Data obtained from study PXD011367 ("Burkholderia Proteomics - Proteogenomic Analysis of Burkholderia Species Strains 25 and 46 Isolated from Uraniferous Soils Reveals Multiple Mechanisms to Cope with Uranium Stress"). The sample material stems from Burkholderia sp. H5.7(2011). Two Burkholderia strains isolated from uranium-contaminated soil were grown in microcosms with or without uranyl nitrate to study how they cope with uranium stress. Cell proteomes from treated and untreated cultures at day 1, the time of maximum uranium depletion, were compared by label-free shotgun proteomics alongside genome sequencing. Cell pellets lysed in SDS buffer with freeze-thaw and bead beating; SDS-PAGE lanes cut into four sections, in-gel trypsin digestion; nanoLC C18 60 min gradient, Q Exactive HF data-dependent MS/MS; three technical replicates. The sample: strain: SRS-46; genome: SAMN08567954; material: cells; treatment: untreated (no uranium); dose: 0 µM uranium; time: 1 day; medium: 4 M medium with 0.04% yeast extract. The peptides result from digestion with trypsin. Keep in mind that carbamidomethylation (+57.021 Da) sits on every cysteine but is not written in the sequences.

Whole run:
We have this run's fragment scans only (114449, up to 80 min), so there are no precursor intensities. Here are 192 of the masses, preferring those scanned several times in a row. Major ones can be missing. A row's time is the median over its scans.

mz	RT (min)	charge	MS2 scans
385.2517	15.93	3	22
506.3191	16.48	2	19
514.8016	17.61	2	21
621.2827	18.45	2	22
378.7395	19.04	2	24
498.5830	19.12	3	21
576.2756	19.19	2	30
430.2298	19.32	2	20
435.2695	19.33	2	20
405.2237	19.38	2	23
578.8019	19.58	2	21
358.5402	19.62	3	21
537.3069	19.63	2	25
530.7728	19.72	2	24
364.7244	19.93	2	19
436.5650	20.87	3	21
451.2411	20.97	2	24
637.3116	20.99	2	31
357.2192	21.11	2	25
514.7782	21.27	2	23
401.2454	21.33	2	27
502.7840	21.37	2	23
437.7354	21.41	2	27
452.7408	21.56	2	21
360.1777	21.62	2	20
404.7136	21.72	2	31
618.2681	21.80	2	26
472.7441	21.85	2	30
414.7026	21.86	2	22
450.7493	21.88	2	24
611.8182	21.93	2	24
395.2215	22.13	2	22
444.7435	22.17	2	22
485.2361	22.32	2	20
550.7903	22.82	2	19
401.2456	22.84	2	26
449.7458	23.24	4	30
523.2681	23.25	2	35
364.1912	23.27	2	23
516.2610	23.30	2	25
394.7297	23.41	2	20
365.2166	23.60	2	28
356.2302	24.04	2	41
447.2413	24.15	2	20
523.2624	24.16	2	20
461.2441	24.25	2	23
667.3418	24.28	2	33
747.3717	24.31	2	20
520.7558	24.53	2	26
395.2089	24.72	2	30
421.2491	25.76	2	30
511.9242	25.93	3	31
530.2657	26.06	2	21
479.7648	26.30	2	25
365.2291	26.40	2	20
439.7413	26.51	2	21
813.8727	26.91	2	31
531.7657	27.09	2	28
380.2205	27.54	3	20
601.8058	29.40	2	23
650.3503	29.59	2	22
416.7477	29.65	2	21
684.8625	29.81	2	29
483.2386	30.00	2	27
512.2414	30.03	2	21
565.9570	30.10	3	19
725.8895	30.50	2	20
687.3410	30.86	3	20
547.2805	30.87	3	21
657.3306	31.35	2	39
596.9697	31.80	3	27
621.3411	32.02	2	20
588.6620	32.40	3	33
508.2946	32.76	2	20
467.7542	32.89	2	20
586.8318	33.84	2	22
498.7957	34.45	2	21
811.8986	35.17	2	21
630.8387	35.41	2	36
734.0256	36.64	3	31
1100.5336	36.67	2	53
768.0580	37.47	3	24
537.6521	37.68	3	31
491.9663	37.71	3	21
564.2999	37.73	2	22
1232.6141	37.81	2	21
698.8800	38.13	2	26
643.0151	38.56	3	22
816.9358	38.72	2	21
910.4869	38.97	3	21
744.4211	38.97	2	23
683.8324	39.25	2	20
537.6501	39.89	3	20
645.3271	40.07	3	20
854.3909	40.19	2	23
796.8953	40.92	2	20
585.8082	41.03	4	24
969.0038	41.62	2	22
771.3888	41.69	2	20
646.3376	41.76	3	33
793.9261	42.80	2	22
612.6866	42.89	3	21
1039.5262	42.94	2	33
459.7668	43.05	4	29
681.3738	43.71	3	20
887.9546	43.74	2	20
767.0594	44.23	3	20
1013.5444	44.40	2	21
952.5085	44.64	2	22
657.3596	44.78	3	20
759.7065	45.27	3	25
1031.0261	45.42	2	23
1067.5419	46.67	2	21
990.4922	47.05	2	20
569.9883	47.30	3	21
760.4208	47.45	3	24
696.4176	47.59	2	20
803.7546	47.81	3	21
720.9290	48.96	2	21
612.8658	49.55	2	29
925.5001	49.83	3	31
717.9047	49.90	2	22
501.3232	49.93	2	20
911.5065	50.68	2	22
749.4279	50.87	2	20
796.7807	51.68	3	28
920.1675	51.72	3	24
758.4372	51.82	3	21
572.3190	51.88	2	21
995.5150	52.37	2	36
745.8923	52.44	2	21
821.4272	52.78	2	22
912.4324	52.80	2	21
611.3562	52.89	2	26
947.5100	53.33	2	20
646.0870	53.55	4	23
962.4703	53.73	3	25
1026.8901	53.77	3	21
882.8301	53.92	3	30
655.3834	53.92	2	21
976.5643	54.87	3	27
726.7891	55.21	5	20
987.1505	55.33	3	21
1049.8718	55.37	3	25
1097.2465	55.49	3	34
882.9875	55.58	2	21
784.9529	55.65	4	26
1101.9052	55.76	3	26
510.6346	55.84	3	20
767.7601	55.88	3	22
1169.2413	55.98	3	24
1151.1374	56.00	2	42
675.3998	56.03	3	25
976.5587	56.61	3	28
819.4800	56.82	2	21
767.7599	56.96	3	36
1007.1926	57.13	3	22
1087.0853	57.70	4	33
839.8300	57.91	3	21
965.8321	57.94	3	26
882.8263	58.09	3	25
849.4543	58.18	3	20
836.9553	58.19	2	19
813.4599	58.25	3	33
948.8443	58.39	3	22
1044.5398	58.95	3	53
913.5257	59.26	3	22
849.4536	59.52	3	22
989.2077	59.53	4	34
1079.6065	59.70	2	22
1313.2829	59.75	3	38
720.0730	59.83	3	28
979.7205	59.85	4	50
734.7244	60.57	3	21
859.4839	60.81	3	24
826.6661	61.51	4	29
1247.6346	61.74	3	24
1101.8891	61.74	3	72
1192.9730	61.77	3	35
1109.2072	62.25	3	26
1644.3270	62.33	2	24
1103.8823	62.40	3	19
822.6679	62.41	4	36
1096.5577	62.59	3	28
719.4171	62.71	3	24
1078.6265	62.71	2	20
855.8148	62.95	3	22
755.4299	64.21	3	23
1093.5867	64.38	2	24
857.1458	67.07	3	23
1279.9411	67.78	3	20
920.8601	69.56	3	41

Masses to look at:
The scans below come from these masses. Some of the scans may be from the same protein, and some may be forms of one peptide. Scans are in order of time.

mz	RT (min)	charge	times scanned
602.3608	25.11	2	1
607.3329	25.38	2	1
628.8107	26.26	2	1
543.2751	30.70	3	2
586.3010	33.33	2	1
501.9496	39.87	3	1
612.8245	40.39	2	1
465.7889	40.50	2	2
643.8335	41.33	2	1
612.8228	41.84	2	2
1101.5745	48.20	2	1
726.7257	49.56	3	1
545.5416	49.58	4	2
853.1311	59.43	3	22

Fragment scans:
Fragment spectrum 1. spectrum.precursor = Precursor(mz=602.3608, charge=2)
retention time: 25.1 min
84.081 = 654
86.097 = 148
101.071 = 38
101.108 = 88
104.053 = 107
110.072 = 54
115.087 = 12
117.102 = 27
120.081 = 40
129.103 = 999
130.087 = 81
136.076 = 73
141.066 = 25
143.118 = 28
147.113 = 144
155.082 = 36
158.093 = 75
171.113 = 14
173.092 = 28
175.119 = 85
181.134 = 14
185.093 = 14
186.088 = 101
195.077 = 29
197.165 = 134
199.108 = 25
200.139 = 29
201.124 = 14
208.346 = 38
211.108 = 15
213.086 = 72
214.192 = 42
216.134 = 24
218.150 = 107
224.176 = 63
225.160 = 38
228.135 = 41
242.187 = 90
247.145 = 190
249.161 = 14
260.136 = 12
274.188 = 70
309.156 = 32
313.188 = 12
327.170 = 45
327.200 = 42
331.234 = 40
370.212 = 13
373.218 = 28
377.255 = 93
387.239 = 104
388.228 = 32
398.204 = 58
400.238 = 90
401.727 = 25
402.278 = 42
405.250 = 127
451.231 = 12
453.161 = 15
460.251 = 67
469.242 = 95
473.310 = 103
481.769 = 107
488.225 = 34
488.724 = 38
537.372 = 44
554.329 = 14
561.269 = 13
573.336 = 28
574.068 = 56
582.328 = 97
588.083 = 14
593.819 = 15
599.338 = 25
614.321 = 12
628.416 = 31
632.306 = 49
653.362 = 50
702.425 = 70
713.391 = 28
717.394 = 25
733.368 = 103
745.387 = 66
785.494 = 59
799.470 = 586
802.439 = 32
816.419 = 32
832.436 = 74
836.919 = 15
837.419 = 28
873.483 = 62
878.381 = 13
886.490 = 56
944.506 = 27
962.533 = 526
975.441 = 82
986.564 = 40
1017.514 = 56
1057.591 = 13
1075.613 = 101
Likeliest peptide: KIYPTQAALAK - high
Source protein: Chromosome partitioning protein ParB (C5615_35985, A0A2S8I1S3, Burkholderia cepacia)
Fragment annotation:
84.081,immonium K-NH3
86.097,immonium L/I
101.071,immonium Q
101.108,a1
129.103,y1-H2O
130.087,y1-NH3
136.076,immonium Y
147.113,y1
171.113,int(PT-CO)
199.108,int(PT)
200.139,y2-H2O
201.124,y2-NH3
214.192,a2
218.150,y2
224.176,b2-H2O
225.160,b2-NH3
242.187,b2
331.234,y3
377.255,a3
387.239,b3-H2O
388.228,b3-NH3
398.204,int(PTQA)
400.238,y8++
401.727,b7++
405.250,b3
469.242,int(PTQAA)
473.310,y5
481.769,y9++
582.328,int(PTQAAL)
799.470,y8
873.483,b8
962.533,y9
986.564,b9
1075.613,y10
Probable co-eluting peptide: NAGQVCISPTR/2 at m/z 601.80, with y1 175.119, b2 186.088, y3 373.218, y4 460.251, y5 573.336, y6 733.368, y7 832.436, y9 1017.514

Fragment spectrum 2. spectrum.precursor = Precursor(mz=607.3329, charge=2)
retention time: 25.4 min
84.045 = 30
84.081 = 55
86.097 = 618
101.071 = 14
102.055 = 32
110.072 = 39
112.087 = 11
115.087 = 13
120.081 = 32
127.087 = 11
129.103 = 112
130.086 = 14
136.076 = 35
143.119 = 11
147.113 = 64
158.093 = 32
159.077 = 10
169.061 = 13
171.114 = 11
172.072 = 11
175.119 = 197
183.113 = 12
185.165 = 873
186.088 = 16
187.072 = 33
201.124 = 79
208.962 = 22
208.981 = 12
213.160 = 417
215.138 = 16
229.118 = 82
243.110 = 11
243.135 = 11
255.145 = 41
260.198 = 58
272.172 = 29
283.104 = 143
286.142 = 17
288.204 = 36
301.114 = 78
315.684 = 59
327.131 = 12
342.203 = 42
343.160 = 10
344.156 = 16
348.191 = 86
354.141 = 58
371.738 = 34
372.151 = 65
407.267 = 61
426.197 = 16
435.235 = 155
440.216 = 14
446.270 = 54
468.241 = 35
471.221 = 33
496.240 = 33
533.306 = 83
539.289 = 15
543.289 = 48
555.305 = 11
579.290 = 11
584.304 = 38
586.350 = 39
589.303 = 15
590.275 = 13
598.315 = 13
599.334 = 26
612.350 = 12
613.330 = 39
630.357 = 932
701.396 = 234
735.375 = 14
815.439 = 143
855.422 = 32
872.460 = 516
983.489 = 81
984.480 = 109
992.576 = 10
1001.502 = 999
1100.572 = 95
Likeliest peptide: IVEGNAPSGTLR - high
Source protein: Xylulose kinase (xylB_2, A0AAE8ND66, Burkholderia cepacia)
Fragment annotation:
84.045,immonium E-H2O
86.097,immonium L/I
102.055,immonium E
112.087,immonium R-NH3
158.093,y1-NH3
159.077,int(GT)
169.061,int(EG-H2O)
172.072,int(GN)
175.119,y1
185.165,a2
186.088,int(NA)
187.072,int(EG)
201.124,int(VE-CO)
213.160,b2
215.138,int(TL)
229.118,int(VE)
243.110,int(GNA)
283.104,int(EGN-H2O)
286.142,int(VEG)
288.204,y2
301.114,int(EGN)
315.684,y6++
342.203,b3
343.160,int(PSGT)
372.151,int(EGNA)
446.270,y4
496.240,b5-NH3
533.306,y5
584.304,b6
612.350,y6-H2O
613.330,y6-NH3
630.357,y6
701.396,y7
815.439,y8
872.460,y9
983.489,y10-H2O
984.480,y10-NH3
1001.502,y10
1100.572,y11

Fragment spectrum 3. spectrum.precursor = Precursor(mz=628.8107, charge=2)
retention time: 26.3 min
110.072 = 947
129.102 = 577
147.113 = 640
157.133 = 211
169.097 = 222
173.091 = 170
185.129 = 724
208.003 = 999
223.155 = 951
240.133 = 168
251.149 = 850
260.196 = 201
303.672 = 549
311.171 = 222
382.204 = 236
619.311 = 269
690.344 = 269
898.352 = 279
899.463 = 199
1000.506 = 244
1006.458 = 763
Likeliest peptide: HLSNDSDEVLK - fairly high
Source protein: SpoVR family protein (WI38_22470, A0A117X7A0, Burkholderia ubonensis)
Fragment annotation:
110.072,immonium H
129.102,y1-H2O
147.113,y1
223.155,a2
251.149,b2
260.196,y2
898.352,b8
1006.458,y9

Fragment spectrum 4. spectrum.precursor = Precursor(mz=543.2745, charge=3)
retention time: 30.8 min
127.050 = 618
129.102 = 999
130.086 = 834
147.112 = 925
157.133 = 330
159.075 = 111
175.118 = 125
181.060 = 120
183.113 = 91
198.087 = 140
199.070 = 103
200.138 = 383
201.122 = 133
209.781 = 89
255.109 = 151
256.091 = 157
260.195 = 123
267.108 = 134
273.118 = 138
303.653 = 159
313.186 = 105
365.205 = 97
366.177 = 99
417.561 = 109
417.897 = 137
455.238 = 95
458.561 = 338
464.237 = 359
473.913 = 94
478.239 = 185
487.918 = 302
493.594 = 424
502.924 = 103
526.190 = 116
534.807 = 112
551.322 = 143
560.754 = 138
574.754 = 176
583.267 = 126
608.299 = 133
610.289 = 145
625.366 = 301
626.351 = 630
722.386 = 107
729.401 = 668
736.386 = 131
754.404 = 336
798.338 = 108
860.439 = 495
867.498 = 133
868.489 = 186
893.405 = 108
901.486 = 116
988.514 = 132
Likeliest peptide: none found

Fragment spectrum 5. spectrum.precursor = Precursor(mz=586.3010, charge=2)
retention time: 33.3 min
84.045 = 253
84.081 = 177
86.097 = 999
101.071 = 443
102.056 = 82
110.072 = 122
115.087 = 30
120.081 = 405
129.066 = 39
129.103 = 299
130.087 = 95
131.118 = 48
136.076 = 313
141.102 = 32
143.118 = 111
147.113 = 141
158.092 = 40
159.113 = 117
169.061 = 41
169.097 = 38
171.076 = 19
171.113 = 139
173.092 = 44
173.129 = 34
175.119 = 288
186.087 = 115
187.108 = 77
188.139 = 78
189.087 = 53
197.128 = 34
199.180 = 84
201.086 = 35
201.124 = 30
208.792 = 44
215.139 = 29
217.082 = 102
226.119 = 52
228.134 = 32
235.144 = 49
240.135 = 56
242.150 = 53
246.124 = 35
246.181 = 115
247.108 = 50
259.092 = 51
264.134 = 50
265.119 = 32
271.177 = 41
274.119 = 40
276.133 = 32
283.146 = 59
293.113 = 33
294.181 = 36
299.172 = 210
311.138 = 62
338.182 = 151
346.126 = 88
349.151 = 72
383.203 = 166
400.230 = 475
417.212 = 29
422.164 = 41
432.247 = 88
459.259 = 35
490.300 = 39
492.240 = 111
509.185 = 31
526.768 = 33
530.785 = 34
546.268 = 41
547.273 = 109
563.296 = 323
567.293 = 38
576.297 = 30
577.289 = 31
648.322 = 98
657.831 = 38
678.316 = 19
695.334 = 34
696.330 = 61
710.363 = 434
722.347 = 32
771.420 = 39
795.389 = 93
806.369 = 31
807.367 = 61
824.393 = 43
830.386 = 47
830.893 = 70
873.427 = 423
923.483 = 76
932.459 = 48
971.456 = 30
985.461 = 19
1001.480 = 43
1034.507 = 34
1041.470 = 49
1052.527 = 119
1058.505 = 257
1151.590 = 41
Likeliest peptide: IGQYFYPQR - high
Source protein: SpoVR family protein (WI38_22470, A0A117X7A0, Burkholderia ubonensis)
Fragment annotation:
84.045,immonium Q-NH3
86.097,immonium L/I
101.071,immonium Q
120.081,immonium F
136.076,immonium Y
143.118,a2
158.092,y1-NH3
171.113,b2
175.119,y1
186.087,int(GQ)
226.119,int(PQ)
271.177,a3
283.146,int(YF-CO)
299.172,b3
311.138,int(YF)
349.151,int(GQY)
383.203,y3-NH3
400.230,y3
546.268,y4-NH3
563.296,y4
577.289,precursor-H2O++
710.363,y5
873.427,y6
1001.480,y7
1041.470,y8-NH3
1058.505,y8

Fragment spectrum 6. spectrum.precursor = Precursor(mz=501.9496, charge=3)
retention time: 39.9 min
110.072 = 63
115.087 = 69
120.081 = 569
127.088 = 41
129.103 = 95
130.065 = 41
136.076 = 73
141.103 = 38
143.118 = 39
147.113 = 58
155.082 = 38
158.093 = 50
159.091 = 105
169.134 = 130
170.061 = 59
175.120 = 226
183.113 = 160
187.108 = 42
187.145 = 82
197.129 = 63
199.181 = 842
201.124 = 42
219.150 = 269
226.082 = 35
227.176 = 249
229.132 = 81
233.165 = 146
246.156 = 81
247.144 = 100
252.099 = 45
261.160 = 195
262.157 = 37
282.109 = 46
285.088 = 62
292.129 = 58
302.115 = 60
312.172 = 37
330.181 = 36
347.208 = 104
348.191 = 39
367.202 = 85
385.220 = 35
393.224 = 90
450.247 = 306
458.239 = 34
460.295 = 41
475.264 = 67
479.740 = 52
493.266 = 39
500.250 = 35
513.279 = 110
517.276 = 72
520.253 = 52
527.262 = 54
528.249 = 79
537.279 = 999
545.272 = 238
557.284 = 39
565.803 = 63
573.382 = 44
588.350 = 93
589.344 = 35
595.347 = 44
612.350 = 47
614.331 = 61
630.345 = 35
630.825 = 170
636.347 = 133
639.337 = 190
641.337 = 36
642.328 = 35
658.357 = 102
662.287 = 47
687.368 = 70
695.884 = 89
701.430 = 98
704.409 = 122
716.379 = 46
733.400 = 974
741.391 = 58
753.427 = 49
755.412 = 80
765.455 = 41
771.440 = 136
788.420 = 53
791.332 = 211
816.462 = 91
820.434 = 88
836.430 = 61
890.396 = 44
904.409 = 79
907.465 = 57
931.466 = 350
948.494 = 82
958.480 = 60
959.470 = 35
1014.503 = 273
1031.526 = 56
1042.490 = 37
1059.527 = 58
Likeliest peptide: LLFDFPQVGQLAR - high
Source protein: Polyketide synthase (WL29_05420, A0A106PQU0, Burkholderia ubonensis)
Fragment annotation:
120.081,immonium F
158.093,y1-NH3
175.120,y1
199.181,a2
227.176,b2
229.132,y2-NH3
246.156,y2
557.284,y10-NH3++
565.803,y10++
630.825,y11-NH3++
636.347,b5
639.337,y11++
687.368,y12-NH3++
695.884,y12++
733.400,b6

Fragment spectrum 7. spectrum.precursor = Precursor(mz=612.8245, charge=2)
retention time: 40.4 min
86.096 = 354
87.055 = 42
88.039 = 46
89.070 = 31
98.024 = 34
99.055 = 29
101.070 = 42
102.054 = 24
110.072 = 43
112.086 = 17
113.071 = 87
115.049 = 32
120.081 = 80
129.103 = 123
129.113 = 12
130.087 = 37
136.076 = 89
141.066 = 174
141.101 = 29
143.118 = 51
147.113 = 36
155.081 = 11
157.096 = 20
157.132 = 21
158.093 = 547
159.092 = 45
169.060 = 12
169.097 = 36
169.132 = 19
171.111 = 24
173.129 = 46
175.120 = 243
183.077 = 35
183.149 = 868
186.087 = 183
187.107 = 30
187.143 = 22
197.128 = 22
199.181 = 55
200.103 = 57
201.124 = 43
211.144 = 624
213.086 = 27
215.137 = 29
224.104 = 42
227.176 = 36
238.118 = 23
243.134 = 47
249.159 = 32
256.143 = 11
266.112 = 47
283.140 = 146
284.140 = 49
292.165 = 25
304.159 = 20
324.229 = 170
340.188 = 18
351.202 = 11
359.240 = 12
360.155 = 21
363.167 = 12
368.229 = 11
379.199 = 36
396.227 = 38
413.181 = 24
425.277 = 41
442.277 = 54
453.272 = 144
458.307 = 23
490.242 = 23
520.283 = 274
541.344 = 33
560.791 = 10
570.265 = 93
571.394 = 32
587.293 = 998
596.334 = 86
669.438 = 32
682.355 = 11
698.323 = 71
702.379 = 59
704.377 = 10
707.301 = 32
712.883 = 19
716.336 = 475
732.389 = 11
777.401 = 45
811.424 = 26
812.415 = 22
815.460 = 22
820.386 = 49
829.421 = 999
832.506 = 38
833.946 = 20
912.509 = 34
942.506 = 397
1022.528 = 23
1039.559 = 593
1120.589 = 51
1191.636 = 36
Likeliest peptide: NAPLLEPWER - high
Source protein: SpoVR family protein (WI38_22470, A0A117X7A0, Burkholderia ubonensis)
Fragment annotation:
86.096,immonium L/I
87.055,a1
102.054,immonium E
112.086,immonium R-NH3
129.113,immonium R
141.101,int(AP-CO)
158.093,a2
159.092,immonium W
169.060,b2-NH3
169.097,int(AP)
175.120,y1
183.149,int(PL-CO)
186.087,b2
199.181,int(LL-CO)
211.144,int(PL)
215.137,int(LE-CO)
227.176,int(LL)
243.134,int(LE)
256.143,int(PW-CO)
266.112,b3-NH3
283.140,b3
284.140,int(PW)
304.159,y2
324.229,int(PLL)
340.188,int(LEP)
368.229,a4
379.199,b4-NH3
396.227,b4
413.181,int(EPW)
453.272,int(PLLE)
490.242,y3
520.283,y8++
570.265,y4-NH3
587.293,y4
698.323,y5-H2O
716.336,y5
829.421,y6
942.506,y7
1022.528,y8-NH3
1039.559,y8
Probable co-eluting peptide: AQYLGDPDFYKVPVAR/3 at m/z 613.65, with b2 200.103, b3 363.167, y4 442.277, y5 541.344, y6 669.438, y7 832.506

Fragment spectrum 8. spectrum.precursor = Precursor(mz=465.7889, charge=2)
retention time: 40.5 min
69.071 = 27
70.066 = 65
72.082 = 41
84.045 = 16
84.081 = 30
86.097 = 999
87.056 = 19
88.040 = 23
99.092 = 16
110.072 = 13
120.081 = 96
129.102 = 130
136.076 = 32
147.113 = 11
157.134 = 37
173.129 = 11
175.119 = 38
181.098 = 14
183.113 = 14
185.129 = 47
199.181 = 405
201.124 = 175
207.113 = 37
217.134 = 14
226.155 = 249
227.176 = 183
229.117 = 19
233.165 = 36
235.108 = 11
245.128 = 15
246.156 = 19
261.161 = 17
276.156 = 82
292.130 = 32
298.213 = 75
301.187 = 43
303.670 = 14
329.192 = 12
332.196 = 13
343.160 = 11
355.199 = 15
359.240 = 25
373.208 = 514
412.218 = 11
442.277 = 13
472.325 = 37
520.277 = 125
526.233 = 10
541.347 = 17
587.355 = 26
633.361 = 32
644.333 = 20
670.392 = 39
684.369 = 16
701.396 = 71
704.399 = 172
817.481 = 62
Likeliest peptide: ILALFPKE - high
Source protein: Chromosome partitioning protein ParB (C5615_35985, A0A2S8I1S3, Burkholderia cepacia)
Fragment annotation:
70.066,immonium P
84.045,immonium E-H2O
84.081,immonium K-NH3
86.097,immonium L/I
120.081,immonium F
157.134,int(LA-CO)
185.129,int(LA)
199.181,a2
217.134,int(FP-CO)
226.155,int(PK)
227.176,b2
233.165,int(LF-CO)
245.128,int(FP)
261.161,int(LF)
276.156,y2
298.213,b3
332.196,int(ALF)
355.199,y3-H2O
373.208,y3
520.277,y4
633.361,y5
704.399,y6
817.481,y7

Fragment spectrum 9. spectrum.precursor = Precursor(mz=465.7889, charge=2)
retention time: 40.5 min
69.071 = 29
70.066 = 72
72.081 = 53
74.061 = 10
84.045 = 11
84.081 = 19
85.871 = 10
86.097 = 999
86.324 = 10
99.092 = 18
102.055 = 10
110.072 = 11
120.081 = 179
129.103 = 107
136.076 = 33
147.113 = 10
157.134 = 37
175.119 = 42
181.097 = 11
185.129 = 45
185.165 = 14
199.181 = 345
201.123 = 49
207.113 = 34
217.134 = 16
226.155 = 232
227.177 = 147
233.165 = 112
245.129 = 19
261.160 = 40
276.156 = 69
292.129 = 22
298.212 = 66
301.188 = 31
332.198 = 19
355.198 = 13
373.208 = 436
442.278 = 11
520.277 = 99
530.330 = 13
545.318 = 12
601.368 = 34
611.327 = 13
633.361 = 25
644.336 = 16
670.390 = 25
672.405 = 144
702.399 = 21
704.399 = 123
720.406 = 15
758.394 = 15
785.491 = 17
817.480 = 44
Same precursor as scan 8 and at about the same time. Shared peaks include scan 8's b2, b3, y2, y3, y4, y5, y6 and y7.
Likeliest peptide: ILALFPKE - high
Source protein: Chromosome partitioning protein ParB (C5615_35985, A0A2S8I1S3, Burkholderia cepacia)
Fragment annotation:
70.066,immonium P
84.045,immonium E-H2O
84.081,immonium K-NH3
86.097,immonium L/I
102.055,immonium E
120.081,immonium F
157.134,int(LA-CO)
185.129,int(LA)
199.181,a2
217.134,int(FP-CO)
226.155,int(PK)
227.177,b2
233.165,int(LF-CO)
245.129,int(FP)
261.160,int(LF)
276.156,y2
298.212,b3
332.198,int(ALF)
355.198,y3-H2O
373.208,y3
520.277,y4
633.361,y5
704.399,y6
817.480,y7

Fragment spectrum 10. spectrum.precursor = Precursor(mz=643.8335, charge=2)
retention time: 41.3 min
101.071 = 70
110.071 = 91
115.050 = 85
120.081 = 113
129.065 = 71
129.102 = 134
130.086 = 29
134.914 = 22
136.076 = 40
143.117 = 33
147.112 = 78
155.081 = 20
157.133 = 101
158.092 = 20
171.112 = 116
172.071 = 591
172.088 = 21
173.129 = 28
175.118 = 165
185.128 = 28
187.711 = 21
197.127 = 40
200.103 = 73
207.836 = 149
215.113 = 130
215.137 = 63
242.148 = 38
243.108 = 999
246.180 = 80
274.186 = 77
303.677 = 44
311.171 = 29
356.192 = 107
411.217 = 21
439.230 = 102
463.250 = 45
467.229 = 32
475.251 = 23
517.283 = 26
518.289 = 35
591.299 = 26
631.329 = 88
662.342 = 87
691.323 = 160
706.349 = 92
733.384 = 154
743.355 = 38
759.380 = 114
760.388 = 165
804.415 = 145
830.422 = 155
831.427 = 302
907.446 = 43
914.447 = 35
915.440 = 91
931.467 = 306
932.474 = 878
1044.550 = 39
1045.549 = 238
Likeliest peptide: NGALNGATWAVGR - low
Source protein: Alginate lyase domain-containing protein (WL29_25825, A0A103PYL7, Burkholderia ubonensis), if the peptide is right
Fragment annotation:
158.092,y1-NH3
172.071,b2
175.118,y1
215.113,a3
242.148,int(GAL)
243.108,b3
356.192,b4
914.447,y9-NH3
931.467,y9
1044.550,y10

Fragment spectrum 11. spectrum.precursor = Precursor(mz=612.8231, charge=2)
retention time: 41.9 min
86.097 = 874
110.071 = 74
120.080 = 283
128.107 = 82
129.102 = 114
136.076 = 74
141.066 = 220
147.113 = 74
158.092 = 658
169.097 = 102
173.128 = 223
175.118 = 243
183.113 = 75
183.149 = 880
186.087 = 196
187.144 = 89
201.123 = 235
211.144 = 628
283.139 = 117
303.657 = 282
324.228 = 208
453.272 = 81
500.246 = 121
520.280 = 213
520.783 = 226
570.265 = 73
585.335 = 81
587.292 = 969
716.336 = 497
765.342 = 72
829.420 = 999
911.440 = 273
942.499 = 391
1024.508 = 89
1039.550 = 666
The same precursor as scan 7. Shared peaks include that scan's b3, y1, y4, y5, y6, y7, y8 and y8++.
Likeliest peptide: NAPLLEPWER - high
Source protein: SpoVR family protein (WI38_22470, A0A117X7A0, Burkholderia ubonensis)
Fragment annotation:
86.097,immonium L/I
158.092,a2
169.097,int(AP)
175.118,y1
183.149,int(PL-CO)
186.087,b2
211.144,int(PL)
283.139,b3
324.228,int(PLL)
453.272,int(PLLE)
520.280,y8++
520.783,y8++ isotope
570.265,y4-NH3
587.292,y4
716.336,y5
829.420,y6
942.499,y7
1039.550,y8

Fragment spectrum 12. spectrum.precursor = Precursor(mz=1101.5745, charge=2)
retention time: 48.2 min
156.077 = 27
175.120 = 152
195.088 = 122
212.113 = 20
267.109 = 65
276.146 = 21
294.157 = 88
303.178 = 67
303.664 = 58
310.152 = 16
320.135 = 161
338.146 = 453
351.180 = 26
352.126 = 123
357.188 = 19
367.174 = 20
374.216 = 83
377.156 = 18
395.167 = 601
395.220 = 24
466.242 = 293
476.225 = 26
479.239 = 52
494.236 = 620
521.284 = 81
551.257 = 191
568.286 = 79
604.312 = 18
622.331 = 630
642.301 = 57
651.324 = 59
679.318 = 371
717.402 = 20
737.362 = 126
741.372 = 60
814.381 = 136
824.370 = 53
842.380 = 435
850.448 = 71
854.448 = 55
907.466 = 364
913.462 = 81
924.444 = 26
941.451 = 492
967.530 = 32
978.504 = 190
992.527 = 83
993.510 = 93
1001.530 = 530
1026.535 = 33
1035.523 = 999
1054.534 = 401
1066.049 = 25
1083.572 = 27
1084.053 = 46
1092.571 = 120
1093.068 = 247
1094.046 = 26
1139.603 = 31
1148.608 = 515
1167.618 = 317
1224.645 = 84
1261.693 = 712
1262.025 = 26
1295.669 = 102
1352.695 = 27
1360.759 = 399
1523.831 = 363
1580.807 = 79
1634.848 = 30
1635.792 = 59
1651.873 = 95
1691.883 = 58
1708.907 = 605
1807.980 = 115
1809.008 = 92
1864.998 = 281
Likeliest peptide: EHAPLAGLVHAAGQLADAAYAR - medium; EHAPLAGLVHAAGQLDAAAYAR - very low
Source protein: Polyketide synthase (WL29_05420, A0A106PQU0, Burkholderia ubonensis), if the peptide is right
Fragment annotation under the best match:
175.120,y1
267.109,b2
310.152,a3
320.135,b3-H2O
338.146,b3
737.362,y7
850.448,y8
978.504,y9
1035.523,y10
1092.571,precursor-H2O++
1093.068,precursor-NH3++
1167.618,b12
1224.645,b13
1352.695,b14
1634.848,b17-NH3
1651.873,b17
1864.998,y19

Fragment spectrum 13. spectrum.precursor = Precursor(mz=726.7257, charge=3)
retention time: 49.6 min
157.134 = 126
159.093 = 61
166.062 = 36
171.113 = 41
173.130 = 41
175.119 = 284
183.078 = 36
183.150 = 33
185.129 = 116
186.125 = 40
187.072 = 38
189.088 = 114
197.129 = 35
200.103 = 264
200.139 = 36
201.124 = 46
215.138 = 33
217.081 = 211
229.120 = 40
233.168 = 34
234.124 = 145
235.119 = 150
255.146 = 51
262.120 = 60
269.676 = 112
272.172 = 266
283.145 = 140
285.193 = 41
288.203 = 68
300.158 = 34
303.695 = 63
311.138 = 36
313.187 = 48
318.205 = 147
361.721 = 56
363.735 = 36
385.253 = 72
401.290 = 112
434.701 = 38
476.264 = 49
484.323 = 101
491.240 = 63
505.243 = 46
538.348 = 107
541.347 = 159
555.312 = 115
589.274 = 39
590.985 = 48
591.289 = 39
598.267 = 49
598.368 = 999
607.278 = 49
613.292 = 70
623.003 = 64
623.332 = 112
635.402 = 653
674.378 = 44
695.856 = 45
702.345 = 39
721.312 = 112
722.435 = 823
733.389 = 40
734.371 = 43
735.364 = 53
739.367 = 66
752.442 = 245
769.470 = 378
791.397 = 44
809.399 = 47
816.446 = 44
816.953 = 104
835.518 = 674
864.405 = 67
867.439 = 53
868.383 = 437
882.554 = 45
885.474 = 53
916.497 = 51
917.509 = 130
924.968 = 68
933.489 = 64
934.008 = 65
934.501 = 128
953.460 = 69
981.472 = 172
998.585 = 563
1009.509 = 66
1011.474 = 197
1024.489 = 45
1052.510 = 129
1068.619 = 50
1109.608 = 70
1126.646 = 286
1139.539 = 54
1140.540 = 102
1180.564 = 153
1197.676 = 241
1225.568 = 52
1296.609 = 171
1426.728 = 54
Likeliest peptide: NFKDESFIAQYLSPHLIR - fairly high
Source protein: SpoVR family protein (WI38_22470, A0A117X7A0, Burkholderia ubonensis)
Fragment annotation:
157.134,int(IA-CO)
173.130,int(LS-CO)
175.119,y1
185.129,int(IA)
189.088,int(ES-CO)
200.103,int(AQ)
201.124,int(LS)
217.081,int(ES)
234.124,a2
235.119,int(PH)
262.120,b2
269.676,y4++
288.203,y2
313.187,int(IAQ)
318.205,y5++
361.721,y6++
401.290,y3
434.701,b7++
491.240,b8++
505.243,b4
538.348,y4
555.312,y9-NH3++
635.402,y5
721.312,b6
722.435,y6
835.518,y7
868.383,b7
981.472,b8
998.585,y8
1052.510,b9
1109.608,y9-NH3
1126.646,y9
1180.564,b10
1197.676,y10

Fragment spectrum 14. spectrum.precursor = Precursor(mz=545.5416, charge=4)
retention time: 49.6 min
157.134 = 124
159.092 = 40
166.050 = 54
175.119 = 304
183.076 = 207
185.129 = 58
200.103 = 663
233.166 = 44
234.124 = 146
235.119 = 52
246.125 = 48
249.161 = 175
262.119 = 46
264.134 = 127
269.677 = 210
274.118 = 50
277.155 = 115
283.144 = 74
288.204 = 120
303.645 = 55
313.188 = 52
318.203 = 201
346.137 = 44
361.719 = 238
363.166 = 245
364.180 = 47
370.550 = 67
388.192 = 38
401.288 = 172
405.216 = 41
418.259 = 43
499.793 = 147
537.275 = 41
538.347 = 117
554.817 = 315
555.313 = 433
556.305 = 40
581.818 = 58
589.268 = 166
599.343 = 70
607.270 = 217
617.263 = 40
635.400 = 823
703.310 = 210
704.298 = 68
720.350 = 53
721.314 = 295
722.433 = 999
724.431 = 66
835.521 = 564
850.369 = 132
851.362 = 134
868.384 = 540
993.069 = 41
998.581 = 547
Likeliest peptide: NFKDESFIAQYLSPHLIR at M+1 - high
Source protein: SpoVR family protein (WI38_22470, A0A117X7A0, Burkholderia ubonensis)
Fragment annotation:
157.134,int(IA-CO)
175.119,y1
185.129,int(IA)
200.103,int(AQ)
234.124,a2
235.119,int(PH)
249.161,int(YL-CO)
262.119,b2
269.677,y4++
277.155,int(YL)
288.204,y2
313.188,int(IAQ)
318.203,y5++
361.719,y6++
363.166,int(AQY)
401.288,y3
405.216,int(QYL)
418.259,y7++
499.793,y8++
538.347,y4
554.817,y9-H2O++
555.313,y9-NH3++
599.343,y10++
617.263,b5-NH3
635.400,y5
703.310,b6-H2O
720.350,b12-NH3++
721.314,b6
722.433,y6
835.521,y7
850.369,b7-H2O
851.362,b7-NH3
868.384,b7
998.581,y8

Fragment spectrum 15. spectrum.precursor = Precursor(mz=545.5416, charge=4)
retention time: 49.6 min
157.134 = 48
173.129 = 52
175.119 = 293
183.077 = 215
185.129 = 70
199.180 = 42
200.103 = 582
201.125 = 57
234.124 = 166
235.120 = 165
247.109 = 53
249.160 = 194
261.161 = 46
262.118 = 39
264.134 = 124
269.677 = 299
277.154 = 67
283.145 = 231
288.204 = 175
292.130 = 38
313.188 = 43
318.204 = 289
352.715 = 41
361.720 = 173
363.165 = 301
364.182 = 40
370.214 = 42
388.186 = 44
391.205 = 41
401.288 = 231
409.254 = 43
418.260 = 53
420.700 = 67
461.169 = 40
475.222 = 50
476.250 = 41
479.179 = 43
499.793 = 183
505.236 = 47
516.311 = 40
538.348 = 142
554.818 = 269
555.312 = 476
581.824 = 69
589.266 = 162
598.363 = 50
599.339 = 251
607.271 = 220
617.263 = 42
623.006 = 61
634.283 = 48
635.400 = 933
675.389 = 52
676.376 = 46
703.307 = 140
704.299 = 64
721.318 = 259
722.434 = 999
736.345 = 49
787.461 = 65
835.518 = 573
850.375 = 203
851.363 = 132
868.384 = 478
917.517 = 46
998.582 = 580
Likeliest peptide: NFKDESFIAQYLSPHLIR at M+1 - high
Source protein: SpoVR family protein (WI38_22470, A0A117X7A0, Burkholderia ubonensis)
Fragment annotation:
157.134,int(IA-CO)
173.129,int(LS-CO)
175.119,y1
185.129,int(IA)
200.103,int(AQ)
201.125,int(LS)
234.124,a2
235.120,int(PH)
249.160,int(YL-CO)
261.161,y4-NH3++
262.118,b2
264.134,int(QY-CO)
269.677,y4++
277.154,int(YL)
288.204,y2
292.130,int(QY)
313.188,int(IAQ)
318.204,y5++
352.715,y6-H2O++
361.720,y6++
363.165,int(AQY)
401.288,y3
409.254,y7-H2O++
418.260,y7++
476.250,int(IAQY)
479.179,int(DESF)
499.793,y8++
505.236,b4
538.348,y4
554.818,y9-H2O++
555.312,y9-NH3++
599.339,y10++
617.263,b5-NH3
634.283,b5
635.400,y5
703.307,b6-H2O
704.299,b6-NH3
721.318,b6
722.434,y6
835.518,y7
850.375,b7-H2O
851.363,b7-NH3
868.384,b7
998.582,y8

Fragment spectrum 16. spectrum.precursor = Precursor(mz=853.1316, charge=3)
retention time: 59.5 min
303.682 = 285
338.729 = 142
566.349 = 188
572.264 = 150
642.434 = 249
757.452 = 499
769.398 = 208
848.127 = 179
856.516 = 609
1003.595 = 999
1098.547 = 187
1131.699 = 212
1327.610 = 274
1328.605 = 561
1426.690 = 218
Likeliest peptide: no peptide assigned

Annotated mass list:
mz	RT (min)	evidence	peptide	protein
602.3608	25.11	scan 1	KIYPTQAALAK	Chromosome partitioning protein ParB (A0A2S8I1S3)
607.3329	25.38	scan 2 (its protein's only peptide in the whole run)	IVEGNAPSGTLR	Xylulose kinase (A0AAE8ND66) (rests on one peptide)
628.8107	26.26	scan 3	HLSNDSDEVLK	SpoVR family protein (A0A117X7A0)
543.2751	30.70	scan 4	not assigned	-
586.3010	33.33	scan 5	IGQYFYPQR	SpoVR family protein (A0A117X7A0)
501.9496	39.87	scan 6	LLFDFPQVGQLAR	Polyketide synthase (A0A106PQU0)
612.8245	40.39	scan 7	NAPLLEPWER	SpoVR family protein (A0A117X7A0)
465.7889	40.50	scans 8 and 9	ILALFPKE	Chromosome partitioning protein ParB (A0A2S8I1S3)
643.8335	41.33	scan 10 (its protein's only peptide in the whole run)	NGALNGATWAVGR (only a guess)	Alginate lyase domain-containing protein (A0A103PYL7), if the peptide is right (rests on one peptide)
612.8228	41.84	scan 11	NAPLLEPWER	SpoVR family protein (A0A117X7A0)
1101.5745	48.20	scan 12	EHAPLAGLVHAAGQLADAAYAR (uncertain)	Polyketide synthase (A0A106PQU0), if the peptide is right
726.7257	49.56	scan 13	NFKDESFIAQYLSPHLIR	SpoVR family protein (A0A117X7A0)
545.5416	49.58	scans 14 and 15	NFKDESFIAQYLSPHLIR at M+1	SpoVR family protein (A0A117X7A0)
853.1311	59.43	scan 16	not assigned	-

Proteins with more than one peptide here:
- Scans 1, 8 and 9: 2 peptides of Chromosome partitioning protein ParB (C5615_35985, A0A2S8I1S3, Burkholderia cepacia). These scans cover residues 175-185 and 314-321 of its 321 residues.
- Scans 3, 5, 7, 11, 13, 14 and 15: 4 peptides of SpoVR family protein (WI38_22470, A0A117X7A0, Burkholderia ubonensis). These scans cover residues 297-306, 315-323, 425-442 and 513-523 of its 559 residues.